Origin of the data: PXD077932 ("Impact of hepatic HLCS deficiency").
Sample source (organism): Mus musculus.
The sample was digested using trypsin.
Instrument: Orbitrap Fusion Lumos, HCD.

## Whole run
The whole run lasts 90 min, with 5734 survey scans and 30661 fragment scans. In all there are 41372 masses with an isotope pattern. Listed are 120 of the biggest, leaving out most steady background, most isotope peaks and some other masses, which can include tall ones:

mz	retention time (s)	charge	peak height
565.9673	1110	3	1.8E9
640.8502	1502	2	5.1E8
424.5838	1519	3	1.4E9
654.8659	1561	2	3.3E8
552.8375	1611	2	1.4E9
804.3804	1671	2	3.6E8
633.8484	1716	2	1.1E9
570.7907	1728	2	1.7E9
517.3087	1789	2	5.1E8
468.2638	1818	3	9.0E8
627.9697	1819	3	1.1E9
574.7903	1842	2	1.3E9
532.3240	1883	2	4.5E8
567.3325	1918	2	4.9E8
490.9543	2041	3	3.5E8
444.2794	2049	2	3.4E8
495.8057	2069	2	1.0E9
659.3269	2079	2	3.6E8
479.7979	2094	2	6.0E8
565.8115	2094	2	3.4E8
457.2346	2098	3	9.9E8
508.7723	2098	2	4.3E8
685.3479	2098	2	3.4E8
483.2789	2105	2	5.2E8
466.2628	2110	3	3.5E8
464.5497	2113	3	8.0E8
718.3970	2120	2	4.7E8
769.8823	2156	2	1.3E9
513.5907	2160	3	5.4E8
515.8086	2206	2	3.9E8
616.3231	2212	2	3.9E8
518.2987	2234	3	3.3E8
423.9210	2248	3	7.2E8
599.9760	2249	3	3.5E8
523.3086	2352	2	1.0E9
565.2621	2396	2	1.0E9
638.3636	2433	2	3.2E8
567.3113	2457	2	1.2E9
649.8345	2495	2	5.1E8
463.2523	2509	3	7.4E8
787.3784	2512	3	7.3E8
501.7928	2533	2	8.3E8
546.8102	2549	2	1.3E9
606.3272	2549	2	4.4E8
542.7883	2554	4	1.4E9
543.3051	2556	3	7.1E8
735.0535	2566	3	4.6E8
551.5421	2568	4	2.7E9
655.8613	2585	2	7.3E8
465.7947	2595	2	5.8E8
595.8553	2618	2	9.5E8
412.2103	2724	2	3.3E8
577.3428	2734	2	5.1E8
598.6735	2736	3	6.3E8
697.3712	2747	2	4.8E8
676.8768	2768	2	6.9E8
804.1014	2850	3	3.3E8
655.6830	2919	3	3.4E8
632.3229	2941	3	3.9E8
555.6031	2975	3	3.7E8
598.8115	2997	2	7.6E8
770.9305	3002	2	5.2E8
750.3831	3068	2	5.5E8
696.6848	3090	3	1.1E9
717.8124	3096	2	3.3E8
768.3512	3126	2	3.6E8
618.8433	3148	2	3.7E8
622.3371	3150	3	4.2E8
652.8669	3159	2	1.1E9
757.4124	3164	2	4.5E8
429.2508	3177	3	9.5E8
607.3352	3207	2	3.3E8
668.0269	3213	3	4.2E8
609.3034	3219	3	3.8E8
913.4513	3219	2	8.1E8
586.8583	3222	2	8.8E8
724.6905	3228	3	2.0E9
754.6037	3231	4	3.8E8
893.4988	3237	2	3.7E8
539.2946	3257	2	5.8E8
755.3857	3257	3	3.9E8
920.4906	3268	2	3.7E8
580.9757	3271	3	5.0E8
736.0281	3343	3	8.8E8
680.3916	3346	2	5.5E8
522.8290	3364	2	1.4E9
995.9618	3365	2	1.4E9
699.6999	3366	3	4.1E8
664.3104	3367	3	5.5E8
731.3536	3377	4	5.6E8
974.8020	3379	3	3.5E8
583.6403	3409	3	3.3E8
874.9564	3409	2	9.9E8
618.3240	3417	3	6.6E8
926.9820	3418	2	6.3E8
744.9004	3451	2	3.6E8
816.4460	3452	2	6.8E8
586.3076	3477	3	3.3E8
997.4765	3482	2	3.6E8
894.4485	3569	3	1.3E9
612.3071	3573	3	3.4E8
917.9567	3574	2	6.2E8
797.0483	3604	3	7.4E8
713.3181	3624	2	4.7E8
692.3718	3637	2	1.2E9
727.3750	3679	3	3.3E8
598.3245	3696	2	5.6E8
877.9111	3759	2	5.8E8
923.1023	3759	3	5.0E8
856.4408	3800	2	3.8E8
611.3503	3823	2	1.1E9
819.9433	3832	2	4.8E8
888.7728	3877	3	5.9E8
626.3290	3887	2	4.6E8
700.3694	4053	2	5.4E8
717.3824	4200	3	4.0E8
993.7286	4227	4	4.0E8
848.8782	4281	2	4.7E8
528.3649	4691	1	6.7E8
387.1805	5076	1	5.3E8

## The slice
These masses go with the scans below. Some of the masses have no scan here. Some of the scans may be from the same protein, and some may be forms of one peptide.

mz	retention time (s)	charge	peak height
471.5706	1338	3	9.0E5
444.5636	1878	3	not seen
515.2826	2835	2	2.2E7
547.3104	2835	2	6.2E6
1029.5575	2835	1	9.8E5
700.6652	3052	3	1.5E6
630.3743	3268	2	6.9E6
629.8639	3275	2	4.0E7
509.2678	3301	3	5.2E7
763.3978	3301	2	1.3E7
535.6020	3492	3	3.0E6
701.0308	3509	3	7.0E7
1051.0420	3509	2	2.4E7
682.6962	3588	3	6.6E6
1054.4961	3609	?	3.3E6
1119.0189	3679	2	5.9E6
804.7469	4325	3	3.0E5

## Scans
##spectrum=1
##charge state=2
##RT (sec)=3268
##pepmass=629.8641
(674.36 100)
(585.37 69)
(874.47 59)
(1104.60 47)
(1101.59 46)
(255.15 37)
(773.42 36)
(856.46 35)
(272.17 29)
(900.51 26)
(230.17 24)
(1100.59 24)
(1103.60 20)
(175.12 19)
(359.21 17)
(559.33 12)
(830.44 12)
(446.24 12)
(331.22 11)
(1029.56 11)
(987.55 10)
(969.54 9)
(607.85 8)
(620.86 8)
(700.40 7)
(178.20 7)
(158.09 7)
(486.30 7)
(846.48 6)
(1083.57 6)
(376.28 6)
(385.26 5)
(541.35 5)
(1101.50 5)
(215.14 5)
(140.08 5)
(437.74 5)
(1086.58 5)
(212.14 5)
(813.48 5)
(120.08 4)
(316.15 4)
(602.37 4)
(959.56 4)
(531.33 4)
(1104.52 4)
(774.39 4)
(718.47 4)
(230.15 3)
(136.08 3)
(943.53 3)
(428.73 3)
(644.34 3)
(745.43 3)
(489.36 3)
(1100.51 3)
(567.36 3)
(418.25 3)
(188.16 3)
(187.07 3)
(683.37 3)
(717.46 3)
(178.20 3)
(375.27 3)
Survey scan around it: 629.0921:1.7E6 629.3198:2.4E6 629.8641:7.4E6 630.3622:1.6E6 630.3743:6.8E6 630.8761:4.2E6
Interpreted peaks:
175.12,y1
272.17,y2
385.26,y3
486.30,y4
585.37,y5
700.40,y6
813.48,y7
900.51,y8
359.21,b1
446.24,b2
559.33,b3
674.36,b4
773.42,b5
874.47,b6
987.55,b7
158.09,y1-NH3
255.15,y2-NH3
567.36,y5-H2O
683.37,y6-NH3
856.46,b6-H2O
969.54,b7-H2O
331.22,a1
418.25,a2
531.33,a3
745.43,a5
846.48,a6
959.56,a7
620.86,precursor-H2O 2+
215.14,int(TI)
316.15,int(SLD)
230.17,cleaved tag
Leading candidate: (+229.16)-ESLDVTIPR
Match confidence: secure, 99%
Protein: Cytochrome P450 2C50 (Cyp2c50, Q91X77) (or a close relative)

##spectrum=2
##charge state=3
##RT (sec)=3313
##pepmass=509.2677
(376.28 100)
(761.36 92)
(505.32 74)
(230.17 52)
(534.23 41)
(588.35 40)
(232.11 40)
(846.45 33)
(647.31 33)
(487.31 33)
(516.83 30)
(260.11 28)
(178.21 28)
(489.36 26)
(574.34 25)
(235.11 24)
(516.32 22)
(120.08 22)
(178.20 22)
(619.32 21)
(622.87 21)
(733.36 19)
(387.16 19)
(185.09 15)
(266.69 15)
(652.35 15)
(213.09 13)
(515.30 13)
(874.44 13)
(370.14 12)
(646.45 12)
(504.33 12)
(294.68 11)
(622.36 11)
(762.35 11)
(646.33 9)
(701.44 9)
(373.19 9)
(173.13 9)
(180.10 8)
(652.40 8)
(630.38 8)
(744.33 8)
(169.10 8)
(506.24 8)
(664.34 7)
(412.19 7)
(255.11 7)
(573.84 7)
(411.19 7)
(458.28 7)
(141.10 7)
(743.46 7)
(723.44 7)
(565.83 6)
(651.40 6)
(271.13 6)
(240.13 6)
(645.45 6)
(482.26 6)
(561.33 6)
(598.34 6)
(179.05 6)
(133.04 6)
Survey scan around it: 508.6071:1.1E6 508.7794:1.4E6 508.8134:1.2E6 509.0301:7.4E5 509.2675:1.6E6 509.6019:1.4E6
Interpreted peaks:
376.28,y1
505.32,y2
652.35,y3
387.16,b3
534.23,b4
647.31,b5
761.36,b6
874.44,b7
487.31,y2-H2O
588.35,y3-CH4SO
701.44,y4-CH4SO
619.32,y8-NH3 2+
255.11,b2-NH3
370.14,b3-NH3
744.33,b6-NH3
506.24,a4
733.36,a6
846.45,a7
120.08,imm. F
230.17,cleaved tag
Leading candidate: DRDFLNLM(+15.99)EK(+229.16)
Match confidence: secure, 99%
Protein: Cytochrome P450 2C50 (Cyp2c50, Q91X77) (or a close relative)

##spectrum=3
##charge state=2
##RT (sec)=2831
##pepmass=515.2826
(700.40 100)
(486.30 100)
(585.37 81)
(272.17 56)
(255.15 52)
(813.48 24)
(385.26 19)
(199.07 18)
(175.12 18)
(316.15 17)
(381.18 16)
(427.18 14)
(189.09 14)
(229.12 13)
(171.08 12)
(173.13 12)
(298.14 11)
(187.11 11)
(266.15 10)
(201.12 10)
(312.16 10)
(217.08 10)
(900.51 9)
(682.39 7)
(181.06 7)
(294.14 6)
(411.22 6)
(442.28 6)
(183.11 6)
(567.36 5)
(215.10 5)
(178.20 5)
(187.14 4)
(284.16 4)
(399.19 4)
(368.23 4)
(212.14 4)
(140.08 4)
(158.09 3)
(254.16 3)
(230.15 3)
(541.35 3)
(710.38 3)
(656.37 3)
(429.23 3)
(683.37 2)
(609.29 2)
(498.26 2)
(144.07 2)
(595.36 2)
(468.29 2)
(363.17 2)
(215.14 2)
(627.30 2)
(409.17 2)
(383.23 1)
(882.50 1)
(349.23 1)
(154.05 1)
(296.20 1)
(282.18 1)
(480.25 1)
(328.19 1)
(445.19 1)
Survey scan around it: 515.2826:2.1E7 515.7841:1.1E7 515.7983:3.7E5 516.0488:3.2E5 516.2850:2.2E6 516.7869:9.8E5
Relative to scan 1, this peptide measures about 229.16 Da lighter. The peaks in common include that scan's y1, y2, y3, y4, y5, y6, y7 and y8. Shifted by that mass: that scan's b2 to 217.08, b4 to 445.19.
Interpreted peaks:
175.12,y1
272.17,y2
385.26,y3
486.30,y4
585.37,y5
700.40,y6
813.48,y7
900.51,y8
217.08,b2
445.19,b4
158.09,y1-NH3
254.16,y2-H2O
255.15,y2-NH3
368.23,y3-NH3
468.29,y4-H2O
567.36,y5-H2O
682.39,y6-H2O
683.37,y6-NH3
882.50,y8-H2O
199.07,b2-H2O
312.16,b3-H2O
427.18,b4-H2O
627.30,b6-H2O
189.09,a2
173.13,int(SL-CO)
183.11,int(SL-H2O)
187.11,int(DV-CO)
187.14,int(TI-CO)
201.12,int(SL)
215.10,int(DV)
215.14,int(TI)
229.12,int(LD)
298.14,int(SLD-H2O)
316.15,int(SLD)
328.19,int(LDV)
429.23,int(LDVT)
Leading candidate: ESLDVTIPR
Match confidence: secure, 99%
Protein: Cytochrome P450 2C50 (Cyp2c50, Q91X77) (or a close relative)

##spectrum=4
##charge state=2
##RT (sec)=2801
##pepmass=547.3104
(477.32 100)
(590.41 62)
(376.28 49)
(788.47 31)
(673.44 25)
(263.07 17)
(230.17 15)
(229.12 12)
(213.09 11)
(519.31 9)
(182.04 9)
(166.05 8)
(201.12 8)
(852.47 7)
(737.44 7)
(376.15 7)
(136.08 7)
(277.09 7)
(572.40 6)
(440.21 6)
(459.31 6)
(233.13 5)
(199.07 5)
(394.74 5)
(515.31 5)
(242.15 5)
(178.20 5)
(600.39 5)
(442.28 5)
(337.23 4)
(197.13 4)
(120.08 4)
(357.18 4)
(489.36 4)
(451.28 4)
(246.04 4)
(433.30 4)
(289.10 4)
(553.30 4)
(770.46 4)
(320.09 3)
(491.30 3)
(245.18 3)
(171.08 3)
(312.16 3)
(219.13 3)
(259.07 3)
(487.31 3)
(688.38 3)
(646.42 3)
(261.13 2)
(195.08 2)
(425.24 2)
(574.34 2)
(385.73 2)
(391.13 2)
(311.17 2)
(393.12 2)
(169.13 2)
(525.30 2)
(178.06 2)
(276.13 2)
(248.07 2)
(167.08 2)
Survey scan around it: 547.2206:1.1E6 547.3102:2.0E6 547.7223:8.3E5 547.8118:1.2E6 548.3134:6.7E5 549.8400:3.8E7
Interpreted peaks:
376.28,y1
477.32,y2
590.41,y3
737.44,y4
852.47,y5
242.15,b3
357.18,b4
459.31,y2-H2O
572.40,y3-H2O
673.44,y4-CH4SO
788.47,y5-CH4SO
440.21,b5-CH4SO
553.30,b6-CH4SO
515.31,precursor-CH4SO 2+
201.12,int(LD-CO)
229.12,int(LD)
233.13,int(M(+15.99)L-CO)
261.13,int(M(+15.99)L)
263.07,int(DM(+15.99))
376.15,int(LDM(+15.99))
230.17,cleaved tag
Leading candidate: GALDM(+15.99)LTK(+229.16)
Match confidence: secure, 99%
Protein: L-xylulose reductase (Dcxr, Q91X52)

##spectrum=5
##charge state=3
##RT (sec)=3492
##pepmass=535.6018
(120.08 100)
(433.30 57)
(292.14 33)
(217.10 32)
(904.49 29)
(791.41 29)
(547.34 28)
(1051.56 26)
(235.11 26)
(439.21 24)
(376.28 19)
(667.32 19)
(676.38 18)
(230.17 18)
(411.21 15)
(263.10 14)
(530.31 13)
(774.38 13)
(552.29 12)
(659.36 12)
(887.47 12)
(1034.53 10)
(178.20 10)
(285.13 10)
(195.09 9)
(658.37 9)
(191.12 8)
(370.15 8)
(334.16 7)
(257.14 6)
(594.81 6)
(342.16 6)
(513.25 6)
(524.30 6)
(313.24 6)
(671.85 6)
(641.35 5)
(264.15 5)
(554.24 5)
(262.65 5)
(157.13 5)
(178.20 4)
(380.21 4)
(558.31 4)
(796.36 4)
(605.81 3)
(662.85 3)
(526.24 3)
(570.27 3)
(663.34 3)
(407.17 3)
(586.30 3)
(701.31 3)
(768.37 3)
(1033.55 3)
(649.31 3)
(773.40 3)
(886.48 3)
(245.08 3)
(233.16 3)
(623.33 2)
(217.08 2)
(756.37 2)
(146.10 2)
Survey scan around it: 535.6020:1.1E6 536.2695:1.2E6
Interpreted peaks:
376.28,y1
433.30,y2
547.34,y3
676.38,y4
791.41,y5
904.49,y6
1051.56,y7
594.81,y8 2+
623.33,y9 2+
671.85,y10 2+
263.10,b2
554.24,b5
701.31,b6
530.31,y3-NH3
658.37,y4-H2O
659.36,y4-NH3
773.40,y5-H2O
774.38,y5-NH3
886.48,y6-H2O
887.47,y6-NH3
1033.55,y7-H2O
1034.53,y7-NH3
586.30,y8-NH3 2+
662.85,y10-H2O 2+
663.34,y10-NH3 2+
235.11,a2
526.24,a5
195.09,int(GH)
217.08,int(DE-CO)
245.08,int(DE)
257.14,int(HF-CO)
285.13,int(HF)
292.14,int(PGH)
342.16,int(GHF)
407.17,int(DPGH)
439.21,int(PGHF)
513.25,int(HFLD)
552.29,int(PGHFL)
667.32,int(PGHFLD)
120.08,imm. F
230.17,cleaved tag
Leading candidate: FDPGHFLDENGK(+229.16)
Match confidence: secure, 99%
Protein: Cytochrome P450 2C50 (Cyp2c50, Q91X77) (or a close relative)

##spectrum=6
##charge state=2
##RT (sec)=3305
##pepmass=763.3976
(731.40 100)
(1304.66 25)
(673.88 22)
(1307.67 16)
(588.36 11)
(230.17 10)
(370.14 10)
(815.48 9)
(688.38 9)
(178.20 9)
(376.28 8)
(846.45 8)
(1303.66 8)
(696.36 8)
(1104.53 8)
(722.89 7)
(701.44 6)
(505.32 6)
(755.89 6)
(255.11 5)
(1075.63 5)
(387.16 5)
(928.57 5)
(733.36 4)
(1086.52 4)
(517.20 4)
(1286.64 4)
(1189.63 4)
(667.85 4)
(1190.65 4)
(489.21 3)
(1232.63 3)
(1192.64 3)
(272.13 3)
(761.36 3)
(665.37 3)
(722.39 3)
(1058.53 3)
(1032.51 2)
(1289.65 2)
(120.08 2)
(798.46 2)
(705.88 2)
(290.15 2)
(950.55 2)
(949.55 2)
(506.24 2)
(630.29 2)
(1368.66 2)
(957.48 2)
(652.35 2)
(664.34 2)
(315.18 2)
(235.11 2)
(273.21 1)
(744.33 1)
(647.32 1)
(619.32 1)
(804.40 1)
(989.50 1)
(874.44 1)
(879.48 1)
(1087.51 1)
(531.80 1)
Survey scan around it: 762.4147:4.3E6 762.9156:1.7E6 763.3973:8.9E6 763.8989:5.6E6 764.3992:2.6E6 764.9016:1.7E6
The same neutral mass as scan 2, in a different charge state and at about the same time. Shared peaks include scan 2's b3, b5, b6, b7, y1, y2 and y3.
Interpreted peaks:
376.28,y1
505.32,y2
652.35,y3
879.48,y5
705.88,y9 2+
272.13,b2
387.16,b3
647.32,b5
761.36,b6
874.44,b7
588.36,y3-CH4SO
701.44,y4-CH4SO
815.48,y5-CH4SO
928.57,y6-CH4SO
1075.63,y7-CH4SO
1190.65,y8-CH4SO
619.32,y8-NH3 2+
673.88,y9-CH4SO 2+
255.11,b2-NH3
370.14,b3-NH3
517.20,b4-NH3
630.29,b5-NH3
744.33,b6-NH3
957.48,b8-CH4SO
1086.52,b9-CH4SO
733.36,a6
846.45,a7
731.40,precursor-CH4SO 2+
120.08,imm. F
230.17,cleaved tag
Leading candidate: DRDFLNLM(+15.99)EK(+229.16)
Match confidence: probable, 90%
Protein: Cytochrome P450 2C50 (Cyp2c50, Q91X77) (or a close relative)

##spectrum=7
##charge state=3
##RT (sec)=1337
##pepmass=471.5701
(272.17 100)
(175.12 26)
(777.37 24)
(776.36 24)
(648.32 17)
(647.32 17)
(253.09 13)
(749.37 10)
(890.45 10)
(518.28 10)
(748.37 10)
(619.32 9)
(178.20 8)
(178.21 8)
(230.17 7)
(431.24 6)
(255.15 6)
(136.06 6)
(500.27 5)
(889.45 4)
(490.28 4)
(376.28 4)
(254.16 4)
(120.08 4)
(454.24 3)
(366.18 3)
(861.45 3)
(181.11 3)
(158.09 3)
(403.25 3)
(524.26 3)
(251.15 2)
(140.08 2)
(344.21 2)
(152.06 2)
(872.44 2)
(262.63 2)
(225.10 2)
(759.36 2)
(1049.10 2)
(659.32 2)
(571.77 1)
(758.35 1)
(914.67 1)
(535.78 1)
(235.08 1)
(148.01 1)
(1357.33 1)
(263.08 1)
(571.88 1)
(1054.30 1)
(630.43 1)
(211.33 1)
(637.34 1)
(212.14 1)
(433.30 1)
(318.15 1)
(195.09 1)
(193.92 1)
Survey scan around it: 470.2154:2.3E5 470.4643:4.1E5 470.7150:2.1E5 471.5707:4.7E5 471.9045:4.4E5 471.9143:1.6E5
Interpreted peaks:
175.12,y1
272.17,y2
524.26,y4
262.63,y4 2+
637.34,y5
344.21,b2
431.24,b3
518.28,b4
647.32,b5
776.36,b6
889.45,b7
158.09,y1-NH3
254.16,y2-H2O
255.15,y2-NH3
619.32,y5-H2O
748.37,y6-H2O
500.27,b4-H2O
758.35,b6-H2O
403.25,a3
490.28,a4
861.45,a7
225.10,int(HD-CO)
251.15,int(LH)
253.09,int(HD)
366.18,int(LHD)
230.17,cleaved tag
Leading candidate: (+229.16)-GGSSEELHDPR
Match confidence: secure, 99%
Protein: Isoform 2 of Hepatoma-derived growth factor-related protein 2 (Hdgfl2, Q3UMU9-2)

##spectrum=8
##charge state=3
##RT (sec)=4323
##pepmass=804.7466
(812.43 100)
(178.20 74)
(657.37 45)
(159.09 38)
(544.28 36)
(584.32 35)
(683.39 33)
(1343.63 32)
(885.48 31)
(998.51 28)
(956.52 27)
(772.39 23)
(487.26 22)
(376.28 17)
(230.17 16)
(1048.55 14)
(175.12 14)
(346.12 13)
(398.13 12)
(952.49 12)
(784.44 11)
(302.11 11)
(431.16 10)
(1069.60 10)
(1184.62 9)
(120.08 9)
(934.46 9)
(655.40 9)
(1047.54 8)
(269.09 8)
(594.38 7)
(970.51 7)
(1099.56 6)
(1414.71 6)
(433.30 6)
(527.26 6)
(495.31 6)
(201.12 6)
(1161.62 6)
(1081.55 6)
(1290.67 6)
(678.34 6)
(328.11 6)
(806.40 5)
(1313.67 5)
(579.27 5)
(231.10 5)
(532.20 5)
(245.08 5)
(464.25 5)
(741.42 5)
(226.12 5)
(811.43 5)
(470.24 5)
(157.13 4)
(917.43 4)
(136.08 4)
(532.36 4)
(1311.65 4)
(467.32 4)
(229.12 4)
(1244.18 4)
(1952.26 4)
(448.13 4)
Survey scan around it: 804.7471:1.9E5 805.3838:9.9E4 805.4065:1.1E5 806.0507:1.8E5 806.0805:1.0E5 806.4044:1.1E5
Interpreted peaks:
175.12,y1
487.26,y4
544.28,y5
657.37,y6
772.39,y7
885.48,y8
956.52,y9
1069.60,y10
1184.62,y11
1313.67,y12
1414.71,y13
584.32,b4
683.39,b5
812.43,b6
998.51,b7
1099.56,b8
1343.63,b10
470.24,y4-NH3
527.26,y5-NH3
1081.55,b8-H2O
655.40,a5
784.44,a6
201.12,int(EV-CO)
226.12,int(PQ)
229.12,int(EV)
231.10,int(TE)
245.08,int(ED)
328.11,int(TED-H2O)
346.12,int(TED)
532.20,int(WTED)
159.09,imm. W
230.17,cleaved tag
Leading candidate: (+229.16)-AGPEVEWTEDLALDLGPQSR
Match confidence: secure, 99%
Protein: Phospholipid transfer protein C2CD2L (C2cd2l, Q80X80)

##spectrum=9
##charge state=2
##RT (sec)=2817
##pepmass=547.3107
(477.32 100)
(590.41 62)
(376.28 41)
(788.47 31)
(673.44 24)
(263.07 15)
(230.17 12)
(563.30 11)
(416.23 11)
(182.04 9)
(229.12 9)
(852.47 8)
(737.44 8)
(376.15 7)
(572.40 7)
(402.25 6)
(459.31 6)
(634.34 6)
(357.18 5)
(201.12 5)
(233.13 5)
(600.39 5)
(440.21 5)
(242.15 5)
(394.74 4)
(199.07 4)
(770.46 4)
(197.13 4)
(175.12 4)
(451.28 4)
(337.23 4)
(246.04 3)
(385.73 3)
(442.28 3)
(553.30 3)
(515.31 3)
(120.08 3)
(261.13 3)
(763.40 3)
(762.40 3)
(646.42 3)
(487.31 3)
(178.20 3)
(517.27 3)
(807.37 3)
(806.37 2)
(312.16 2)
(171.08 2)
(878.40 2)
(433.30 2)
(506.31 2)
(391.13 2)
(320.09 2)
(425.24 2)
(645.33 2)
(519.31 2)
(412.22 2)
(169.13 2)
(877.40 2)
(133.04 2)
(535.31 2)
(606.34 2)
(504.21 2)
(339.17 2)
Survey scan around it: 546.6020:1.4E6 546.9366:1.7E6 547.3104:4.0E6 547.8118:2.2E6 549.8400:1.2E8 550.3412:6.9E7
The same precursor as scan 4 and at about the same time. Shared peaks include scan 4's b3, b4, y1, y2, y3, y4 and y5.
Interpreted peaks:
376.28,y1
477.32,y2
590.41,y3
737.44,y4
852.47,y5
242.15,b3
357.18,b4
504.21,b5
459.31,y2-H2O
572.40,y3-H2O
673.44,y4-CH4SO
788.47,y5-CH4SO
339.17,b4-H2O
440.21,b5-CH4SO
553.30,b6-CH4SO
515.31,precursor-CH4SO 2+
201.12,int(LD-CO)
229.12,int(LD)
233.13,int(M(+15.99)L-CO)
261.13,int(M(+15.99)L)
263.07,int(DM(+15.99))
376.15,int(LDM(+15.99))
230.17,cleaved tag
Leading candidate: GALDM(+15.99)LTK(+229.16)
Match confidence: secure, 99%
Protein: L-xylulose reductase (Dcxr, Q91X52)

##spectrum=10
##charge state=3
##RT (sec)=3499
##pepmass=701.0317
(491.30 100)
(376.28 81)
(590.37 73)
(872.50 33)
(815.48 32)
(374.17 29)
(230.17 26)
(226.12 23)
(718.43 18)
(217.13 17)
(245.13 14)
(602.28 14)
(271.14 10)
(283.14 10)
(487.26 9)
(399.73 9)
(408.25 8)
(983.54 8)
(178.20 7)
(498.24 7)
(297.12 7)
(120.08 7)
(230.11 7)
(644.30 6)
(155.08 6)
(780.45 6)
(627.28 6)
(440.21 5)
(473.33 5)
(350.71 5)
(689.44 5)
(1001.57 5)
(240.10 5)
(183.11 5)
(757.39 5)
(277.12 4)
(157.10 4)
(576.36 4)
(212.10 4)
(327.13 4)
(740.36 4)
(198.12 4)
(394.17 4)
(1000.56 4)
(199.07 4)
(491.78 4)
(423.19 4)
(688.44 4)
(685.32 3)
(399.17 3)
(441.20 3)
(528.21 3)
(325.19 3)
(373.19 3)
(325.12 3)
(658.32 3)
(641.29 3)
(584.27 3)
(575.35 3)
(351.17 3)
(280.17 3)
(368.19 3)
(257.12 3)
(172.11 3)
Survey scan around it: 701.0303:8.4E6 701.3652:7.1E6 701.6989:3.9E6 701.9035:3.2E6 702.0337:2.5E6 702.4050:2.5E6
Interpreted peaks:
376.28,y1
491.30,y2
590.37,y3
718.43,y4
815.48,y5
408.25,y5 2+
872.50,y6
1000.56,y7
157.10,b2
271.14,b3
368.19,b4
644.30,b6
757.39,b7
350.71,y4-H2O 2+
399.73,y5-NH3 2+
983.54,y7-NH3
491.78,y7-H2O 2+
351.17,b4-NH3
498.24,b5-NH3
627.28,b6-NH3
740.36,b7-NH3
155.08,int(GP)
198.12,int(PQ-CO)
212.10,int(NP)
217.13,int(PF-CO)
226.12,int(PQ)
230.11,int(TQ)
245.13,int(PF)
257.12,int(QQ)
277.12,int(FE)
283.14,int(QGP)
325.19,int(PQV)
374.17,int(PFE)
440.21,int(PQVD)
487.26,int(PFEL)
602.28,int(PFELD)
120.08,imm. F
230.17,cleaved tag
1001.57,y7 M+1
Leading candidate: VGNPFELDTQQGPQVDK(+229.16)
Match confidence: secure, 99%
Protein: Aldehyde dehydrogenase X, mitochondrial (Aldh1b1, Q9CZS1)

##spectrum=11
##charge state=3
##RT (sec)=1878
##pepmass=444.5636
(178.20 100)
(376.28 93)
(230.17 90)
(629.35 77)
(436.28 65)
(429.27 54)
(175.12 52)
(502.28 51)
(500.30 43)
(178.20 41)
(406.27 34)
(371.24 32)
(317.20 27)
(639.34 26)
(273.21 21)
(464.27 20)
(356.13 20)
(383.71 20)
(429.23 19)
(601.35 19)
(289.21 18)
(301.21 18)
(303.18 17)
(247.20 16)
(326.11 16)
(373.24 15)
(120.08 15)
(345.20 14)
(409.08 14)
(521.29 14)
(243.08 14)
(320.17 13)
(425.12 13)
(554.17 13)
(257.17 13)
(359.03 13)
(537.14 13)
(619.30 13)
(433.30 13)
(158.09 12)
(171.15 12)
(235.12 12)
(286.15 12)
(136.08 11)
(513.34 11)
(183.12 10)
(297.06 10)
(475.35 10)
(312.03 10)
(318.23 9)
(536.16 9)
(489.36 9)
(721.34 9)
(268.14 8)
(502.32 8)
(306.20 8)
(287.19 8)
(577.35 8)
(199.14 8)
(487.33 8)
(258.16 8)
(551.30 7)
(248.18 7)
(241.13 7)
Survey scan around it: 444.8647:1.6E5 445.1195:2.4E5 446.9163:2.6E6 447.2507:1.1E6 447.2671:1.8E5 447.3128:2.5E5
Interpreted peaks:
175.12,y1
301.21,b1
429.27,b2
500.30,b3
629.35,b4
383.71,b5 2+
158.09,y1-NH3
502.28,y4-CH4SO
639.34,y5-CH4SO
273.21,a1
601.35,a4
230.17,cleaved tag
Leading candidate: (+229.16)-AQAEHM(+15.99)LMR
Match confidence: uncertain, 50%
Other candidates: (+229.16)-AQAEHMLM(+15.99)R (uncertain, 45%)
The fragments leave the site open.
Protein: 1-phosphatidylinositol 4,5-bisphosphate phosphodiesterase gamma-1 (Plcg1, Q62077)

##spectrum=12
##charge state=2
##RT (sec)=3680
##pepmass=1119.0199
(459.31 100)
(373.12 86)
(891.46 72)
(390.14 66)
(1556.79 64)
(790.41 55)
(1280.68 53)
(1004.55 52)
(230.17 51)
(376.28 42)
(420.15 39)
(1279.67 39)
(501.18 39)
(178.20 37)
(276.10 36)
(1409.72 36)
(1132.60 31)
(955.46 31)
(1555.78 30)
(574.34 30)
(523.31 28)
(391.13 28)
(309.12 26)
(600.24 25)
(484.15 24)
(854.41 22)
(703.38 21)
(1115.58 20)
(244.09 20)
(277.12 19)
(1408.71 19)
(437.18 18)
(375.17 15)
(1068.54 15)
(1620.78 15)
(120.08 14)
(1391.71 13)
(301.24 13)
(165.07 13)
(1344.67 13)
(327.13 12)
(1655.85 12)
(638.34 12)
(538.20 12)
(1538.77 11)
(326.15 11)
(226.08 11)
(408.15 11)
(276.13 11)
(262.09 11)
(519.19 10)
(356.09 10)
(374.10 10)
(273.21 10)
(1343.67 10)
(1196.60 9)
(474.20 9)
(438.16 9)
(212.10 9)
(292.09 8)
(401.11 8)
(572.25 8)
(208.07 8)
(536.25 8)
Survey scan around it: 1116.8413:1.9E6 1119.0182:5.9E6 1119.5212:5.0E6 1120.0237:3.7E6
Interpreted peaks: no assignments
Leading candidate: unassigned

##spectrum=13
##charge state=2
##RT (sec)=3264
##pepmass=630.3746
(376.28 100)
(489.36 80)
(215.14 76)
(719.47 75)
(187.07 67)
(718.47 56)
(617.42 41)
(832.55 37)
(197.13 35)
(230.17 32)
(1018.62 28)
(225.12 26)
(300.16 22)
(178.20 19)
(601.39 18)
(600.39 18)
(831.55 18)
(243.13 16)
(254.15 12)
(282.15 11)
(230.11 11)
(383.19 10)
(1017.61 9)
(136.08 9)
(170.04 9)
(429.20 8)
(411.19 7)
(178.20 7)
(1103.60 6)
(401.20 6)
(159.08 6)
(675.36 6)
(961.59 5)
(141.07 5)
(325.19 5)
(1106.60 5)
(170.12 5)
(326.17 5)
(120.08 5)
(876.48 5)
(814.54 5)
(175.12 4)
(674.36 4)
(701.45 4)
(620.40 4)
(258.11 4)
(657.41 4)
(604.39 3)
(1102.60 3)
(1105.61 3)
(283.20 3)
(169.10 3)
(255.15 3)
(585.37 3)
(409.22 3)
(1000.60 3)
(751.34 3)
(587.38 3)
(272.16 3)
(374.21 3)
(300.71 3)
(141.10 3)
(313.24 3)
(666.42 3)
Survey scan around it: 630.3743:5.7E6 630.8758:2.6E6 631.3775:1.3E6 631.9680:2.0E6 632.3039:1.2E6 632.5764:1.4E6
Interpreted peaks:
376.28,y1
489.36,y2
617.42,y3
718.47,y4
831.55,y5
1017.61,y7
243.13,b2
300.16,b3
429.20,b4
600.39,y3-NH3
225.12,b2-H2O
282.15,b3-H2O
411.19,b4-H2O
215.14,a2
272.16,a3
401.20,a4
159.08,int(GE-CO)
187.07,int(GE)
230.11,int(TQ)
230.17,cleaved tag
Leading candidate: EIGELTQLK(+229.16)
Match confidence: secure, 99%
Protein: Ras suppressor protein 1 (Rsu1, Q01730)

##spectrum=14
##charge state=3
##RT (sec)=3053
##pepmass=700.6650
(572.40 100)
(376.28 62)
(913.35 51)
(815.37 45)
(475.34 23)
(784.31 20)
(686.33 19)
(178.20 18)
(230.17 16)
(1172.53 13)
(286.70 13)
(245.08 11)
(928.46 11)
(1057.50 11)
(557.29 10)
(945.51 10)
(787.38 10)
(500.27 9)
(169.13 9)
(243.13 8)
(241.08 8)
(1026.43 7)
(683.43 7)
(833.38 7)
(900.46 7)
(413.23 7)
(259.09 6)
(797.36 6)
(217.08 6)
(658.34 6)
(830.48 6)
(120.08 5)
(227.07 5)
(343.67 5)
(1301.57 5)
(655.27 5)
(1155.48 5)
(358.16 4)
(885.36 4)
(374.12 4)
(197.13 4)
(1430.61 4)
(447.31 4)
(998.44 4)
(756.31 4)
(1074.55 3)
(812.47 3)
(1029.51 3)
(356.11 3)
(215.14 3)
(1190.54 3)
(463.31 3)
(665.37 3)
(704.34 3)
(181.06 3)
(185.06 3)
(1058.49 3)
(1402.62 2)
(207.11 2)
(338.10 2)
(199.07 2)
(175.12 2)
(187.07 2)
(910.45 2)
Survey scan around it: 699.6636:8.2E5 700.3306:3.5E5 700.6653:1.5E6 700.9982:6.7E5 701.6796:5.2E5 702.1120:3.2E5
Interpreted peaks:
376.28,y1
475.34,y2
572.40,y3
286.70,y3 2+
830.48,y5
945.51,y6
1074.55,y7
655.27,b5
784.31,b6
913.35,b7
1026.43,b8
1155.48,b9
683.43,y4-H2O
812.47,y5-H2O
413.23,b3-H3PO4
500.27,b4-H3PO4
557.29,b5-H3PO4
686.33,b6-H3PO4
815.37,b7-H3PO4
928.46,b8-H3PO4
1057.50,b9-H3PO4
1172.53,b10-H3PO4
1301.57,b11-H3PO4
1430.61,b12-H3PO4
756.31,a6
885.36,a7
998.44,a8
169.13,int(PV-CO)
187.07,int(GE)
197.13,int(PV)
215.14,int(EL-CO)
217.08,int(ED-CO)
227.07,int(ED-H2O)
241.08,int(EE-H2O)
243.13,int(EL)
245.08,int(ED)
259.09,int(EE)
356.11,int(EDE-H2O)
358.16,int(LED)
374.12,int(EDE)
230.17,cleaved tag
Leading candidate: (+229.16)-GGS(+79.97)SGEELEDEEPVK(+229.16)
Match confidence: probable, 85%
Other candidates: (+229.16)-GGSS(+79.97)GEELEDEEPVK(+229.16) (outside chance, 15%)
The fragments leave the site open.
Protein: Isoform 2 of Hepatoma-derived growth factor-related protein 2 (Hdgfl2, Q3UMU9-2) (or a close relative)

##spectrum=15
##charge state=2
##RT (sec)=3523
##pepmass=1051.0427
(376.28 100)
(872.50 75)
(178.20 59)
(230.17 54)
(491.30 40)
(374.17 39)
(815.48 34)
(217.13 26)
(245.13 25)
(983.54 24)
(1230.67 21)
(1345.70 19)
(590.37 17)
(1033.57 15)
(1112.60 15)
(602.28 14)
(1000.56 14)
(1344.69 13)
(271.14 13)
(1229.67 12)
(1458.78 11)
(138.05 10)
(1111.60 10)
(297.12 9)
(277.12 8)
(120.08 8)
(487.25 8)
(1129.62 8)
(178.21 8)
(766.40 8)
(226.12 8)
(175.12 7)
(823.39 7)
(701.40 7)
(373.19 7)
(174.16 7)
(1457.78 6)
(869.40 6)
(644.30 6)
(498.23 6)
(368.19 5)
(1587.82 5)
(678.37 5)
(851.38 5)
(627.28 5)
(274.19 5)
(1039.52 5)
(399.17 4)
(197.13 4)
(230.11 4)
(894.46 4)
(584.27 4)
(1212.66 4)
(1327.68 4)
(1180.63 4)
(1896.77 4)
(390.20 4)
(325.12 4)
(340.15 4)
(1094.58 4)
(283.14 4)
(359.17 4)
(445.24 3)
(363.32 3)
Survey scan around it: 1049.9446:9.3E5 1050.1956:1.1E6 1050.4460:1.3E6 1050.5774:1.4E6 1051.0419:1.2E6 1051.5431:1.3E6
The same neutral mass as scan 10, at another charge and at about the same time. Shared peaks include that scan's b4, b6, y1, y2, y3, y5, y6 and y7.
Interpreted peaks:
376.28,y1
491.30,y2
590.37,y3
815.48,y5
872.50,y6
1000.56,y7
1229.67,y9
1344.69,y10
1457.78,y11
271.14,b3
368.19,b4
644.30,b6
701.40,y4-NH3
983.54,y7-NH3
1111.60,y8-NH3
1327.68,y10-NH3
498.23,b5-NH3
627.28,b6-NH3
217.13,int(PF-CO)
226.12,int(PQ)
230.11,int(TQ)
245.13,int(PF)
277.12,int(FE)
283.14,int(QGP)
359.17,int(NPF)
374.17,int(PFE)
390.20,int(FEL)
487.25,int(PFEL)
602.28,int(PFELD)
120.08,imm. F
230.17,cleaved tag
1345.70,y10 M+1
1458.78,y11 M+1
Leading candidate: VGNPFELDTQQGPQVDK(+229.16)
Match confidence: secure, 99%
Protein: Aldehyde dehydrogenase X, mitochondrial (Aldh1b1, Q9CZS1)

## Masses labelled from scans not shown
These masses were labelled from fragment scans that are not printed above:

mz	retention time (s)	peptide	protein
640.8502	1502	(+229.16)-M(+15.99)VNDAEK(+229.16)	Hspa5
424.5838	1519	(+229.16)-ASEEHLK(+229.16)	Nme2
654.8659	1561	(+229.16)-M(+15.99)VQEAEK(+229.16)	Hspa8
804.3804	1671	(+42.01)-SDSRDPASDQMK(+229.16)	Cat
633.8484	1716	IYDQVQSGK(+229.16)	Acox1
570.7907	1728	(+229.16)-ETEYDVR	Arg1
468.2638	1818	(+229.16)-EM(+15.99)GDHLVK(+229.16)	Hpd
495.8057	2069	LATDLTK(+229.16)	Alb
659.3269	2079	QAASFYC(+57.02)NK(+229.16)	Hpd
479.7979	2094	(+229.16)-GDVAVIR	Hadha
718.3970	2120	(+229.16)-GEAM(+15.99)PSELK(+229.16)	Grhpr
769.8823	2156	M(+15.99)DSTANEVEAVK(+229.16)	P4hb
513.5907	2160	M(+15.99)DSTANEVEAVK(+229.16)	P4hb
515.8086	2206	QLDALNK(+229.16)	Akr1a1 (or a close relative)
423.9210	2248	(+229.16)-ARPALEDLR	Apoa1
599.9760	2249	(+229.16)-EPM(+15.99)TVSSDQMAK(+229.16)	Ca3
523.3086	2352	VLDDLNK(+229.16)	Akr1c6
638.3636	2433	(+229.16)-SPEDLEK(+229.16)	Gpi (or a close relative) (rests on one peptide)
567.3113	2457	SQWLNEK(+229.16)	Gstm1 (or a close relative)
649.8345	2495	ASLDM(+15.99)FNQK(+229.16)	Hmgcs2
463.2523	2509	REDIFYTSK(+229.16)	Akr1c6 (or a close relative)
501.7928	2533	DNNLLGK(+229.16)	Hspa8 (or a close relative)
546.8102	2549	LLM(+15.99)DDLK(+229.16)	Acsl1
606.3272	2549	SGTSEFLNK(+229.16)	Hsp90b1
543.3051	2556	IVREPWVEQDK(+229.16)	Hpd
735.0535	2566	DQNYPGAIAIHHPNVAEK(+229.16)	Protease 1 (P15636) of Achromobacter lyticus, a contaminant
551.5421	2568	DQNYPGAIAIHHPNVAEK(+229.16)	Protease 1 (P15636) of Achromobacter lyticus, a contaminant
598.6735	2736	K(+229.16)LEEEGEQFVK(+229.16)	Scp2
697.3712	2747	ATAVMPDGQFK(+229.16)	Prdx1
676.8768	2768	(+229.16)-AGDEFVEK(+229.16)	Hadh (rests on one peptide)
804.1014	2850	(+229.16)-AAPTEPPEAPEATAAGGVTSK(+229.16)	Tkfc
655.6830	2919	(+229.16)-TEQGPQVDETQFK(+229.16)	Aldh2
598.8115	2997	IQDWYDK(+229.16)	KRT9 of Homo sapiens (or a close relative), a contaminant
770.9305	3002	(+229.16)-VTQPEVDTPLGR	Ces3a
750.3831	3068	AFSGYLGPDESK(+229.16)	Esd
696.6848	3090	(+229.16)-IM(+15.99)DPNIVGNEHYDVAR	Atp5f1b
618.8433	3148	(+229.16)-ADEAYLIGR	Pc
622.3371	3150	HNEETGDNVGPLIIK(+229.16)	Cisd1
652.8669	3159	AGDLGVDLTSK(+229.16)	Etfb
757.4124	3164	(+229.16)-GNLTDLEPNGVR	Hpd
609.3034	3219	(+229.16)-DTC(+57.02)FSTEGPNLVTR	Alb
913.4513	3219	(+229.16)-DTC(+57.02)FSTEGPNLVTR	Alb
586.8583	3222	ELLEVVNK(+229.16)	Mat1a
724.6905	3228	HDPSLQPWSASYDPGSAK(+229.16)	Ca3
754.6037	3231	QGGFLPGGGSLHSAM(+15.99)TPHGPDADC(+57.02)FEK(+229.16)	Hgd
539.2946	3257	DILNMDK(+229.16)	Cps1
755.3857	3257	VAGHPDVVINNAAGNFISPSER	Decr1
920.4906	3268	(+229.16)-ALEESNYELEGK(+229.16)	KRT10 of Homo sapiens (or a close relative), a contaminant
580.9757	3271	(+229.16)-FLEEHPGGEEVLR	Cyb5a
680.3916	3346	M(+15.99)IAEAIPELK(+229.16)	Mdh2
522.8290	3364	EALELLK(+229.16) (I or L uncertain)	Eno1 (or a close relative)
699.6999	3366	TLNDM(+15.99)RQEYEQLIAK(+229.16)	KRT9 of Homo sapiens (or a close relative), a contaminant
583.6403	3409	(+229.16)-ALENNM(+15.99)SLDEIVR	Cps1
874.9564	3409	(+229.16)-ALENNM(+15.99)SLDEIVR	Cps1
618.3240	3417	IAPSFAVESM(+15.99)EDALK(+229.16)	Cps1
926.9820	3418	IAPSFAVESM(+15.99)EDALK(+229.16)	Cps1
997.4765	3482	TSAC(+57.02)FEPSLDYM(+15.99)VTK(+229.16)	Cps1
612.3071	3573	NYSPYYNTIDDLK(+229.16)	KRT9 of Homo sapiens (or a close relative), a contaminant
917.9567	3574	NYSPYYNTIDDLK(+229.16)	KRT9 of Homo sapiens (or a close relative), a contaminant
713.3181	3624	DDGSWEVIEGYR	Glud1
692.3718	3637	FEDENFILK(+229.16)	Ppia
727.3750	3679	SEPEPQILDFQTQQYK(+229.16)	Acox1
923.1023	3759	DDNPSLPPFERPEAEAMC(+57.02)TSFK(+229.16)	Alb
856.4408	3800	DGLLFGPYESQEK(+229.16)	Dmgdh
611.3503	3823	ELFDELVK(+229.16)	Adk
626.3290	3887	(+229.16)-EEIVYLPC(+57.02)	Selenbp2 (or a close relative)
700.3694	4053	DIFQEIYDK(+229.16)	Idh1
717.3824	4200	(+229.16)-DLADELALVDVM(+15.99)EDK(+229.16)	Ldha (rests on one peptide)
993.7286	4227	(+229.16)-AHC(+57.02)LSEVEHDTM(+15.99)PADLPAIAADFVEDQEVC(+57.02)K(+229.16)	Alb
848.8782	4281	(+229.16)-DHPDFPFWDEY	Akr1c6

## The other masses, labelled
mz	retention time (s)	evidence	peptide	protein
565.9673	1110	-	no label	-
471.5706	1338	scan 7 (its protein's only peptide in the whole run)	(+229.16)-GGSSEELHDPR	Hdgfl2 (rests on one peptide)
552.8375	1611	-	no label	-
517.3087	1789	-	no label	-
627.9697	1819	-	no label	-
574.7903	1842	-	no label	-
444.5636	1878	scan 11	(+229.16)-AQAEHM(+15.99)LMR (site uncertain)	Plcg1
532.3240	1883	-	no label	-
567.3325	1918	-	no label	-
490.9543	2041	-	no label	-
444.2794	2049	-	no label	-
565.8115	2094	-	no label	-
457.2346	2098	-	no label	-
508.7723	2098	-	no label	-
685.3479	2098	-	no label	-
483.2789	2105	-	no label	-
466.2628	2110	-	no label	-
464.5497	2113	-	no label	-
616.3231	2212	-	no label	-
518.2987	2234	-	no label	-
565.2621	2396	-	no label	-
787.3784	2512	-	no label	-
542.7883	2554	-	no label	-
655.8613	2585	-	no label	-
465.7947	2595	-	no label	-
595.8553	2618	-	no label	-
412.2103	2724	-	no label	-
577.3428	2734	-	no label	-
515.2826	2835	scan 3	ESLDVTIPR	Cyp2c50 (or a close relative)
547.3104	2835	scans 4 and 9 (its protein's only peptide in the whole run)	GALDM(+15.99)LTK(+229.16)	Dcxr (rests on one peptide)
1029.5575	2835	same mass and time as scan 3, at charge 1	ESLDVTIPR	Cyp2c50 (or a close relative)
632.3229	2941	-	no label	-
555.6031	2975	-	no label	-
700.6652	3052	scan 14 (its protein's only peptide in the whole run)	(+229.16)-GGS(+79.97)SGEELEDEEPVK(+229.16) (site uncertain)	Hdgfl2 (or a close relative) (rests on one peptide)
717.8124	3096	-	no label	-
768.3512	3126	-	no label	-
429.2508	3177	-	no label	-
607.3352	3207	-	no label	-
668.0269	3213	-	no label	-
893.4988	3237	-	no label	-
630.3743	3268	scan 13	EIGELTQLK(+229.16)	Rsu1
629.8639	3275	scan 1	(+229.16)-ESLDVTIPR	Cyp2c50 (or a close relative)
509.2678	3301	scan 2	DRDFLNLM(+15.99)EK(+229.16)	Cyp2c50 (or a close relative)
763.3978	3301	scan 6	DRDFLNLM(+15.99)EK(+229.16)	Cyp2c50 (or a close relative)
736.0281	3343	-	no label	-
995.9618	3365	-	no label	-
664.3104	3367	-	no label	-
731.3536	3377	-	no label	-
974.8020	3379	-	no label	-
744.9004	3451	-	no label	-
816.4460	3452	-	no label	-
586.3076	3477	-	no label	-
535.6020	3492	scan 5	FDPGHFLDENGK(+229.16)	Cyp2c50 (or a close relative)
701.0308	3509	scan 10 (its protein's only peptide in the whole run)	VGNPFELDTQQGPQVDK(+229.16)	Aldh1b1 (rests on one peptide)
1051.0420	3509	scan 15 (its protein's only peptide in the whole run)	VGNPFELDTQQGPQVDK(+229.16)	Aldh1b1 (rests on one peptide)
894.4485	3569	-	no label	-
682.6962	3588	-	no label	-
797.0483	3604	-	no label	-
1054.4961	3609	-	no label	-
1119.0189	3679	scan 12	no label	-
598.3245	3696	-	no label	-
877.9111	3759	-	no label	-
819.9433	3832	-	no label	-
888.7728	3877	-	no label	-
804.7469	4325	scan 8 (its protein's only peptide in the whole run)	(+229.16)-AGPEVEWTEDLALDLGPQSR	C2cd2l (rests on one peptide)
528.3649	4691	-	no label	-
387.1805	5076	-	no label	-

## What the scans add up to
- Scans 1, 2, 3, 5 and 6: 3 peptides of Cytochrome P450 2C50 (Cyp2c50, Q91X77). These scans cover residues 191-200, 253-261 and 407-418 of its 490 residues. Each could also come from a close relative.
- Scans 7 and 14: 2 peptides of Isoform 2 of Hepatoma-derived growth factor-related protein 2 (Hdgfl2, Q3UMU9-2). These scans cover residues 363-377 and 625-635 of its 667 residues. 1 of the peptides could also come from a close relative.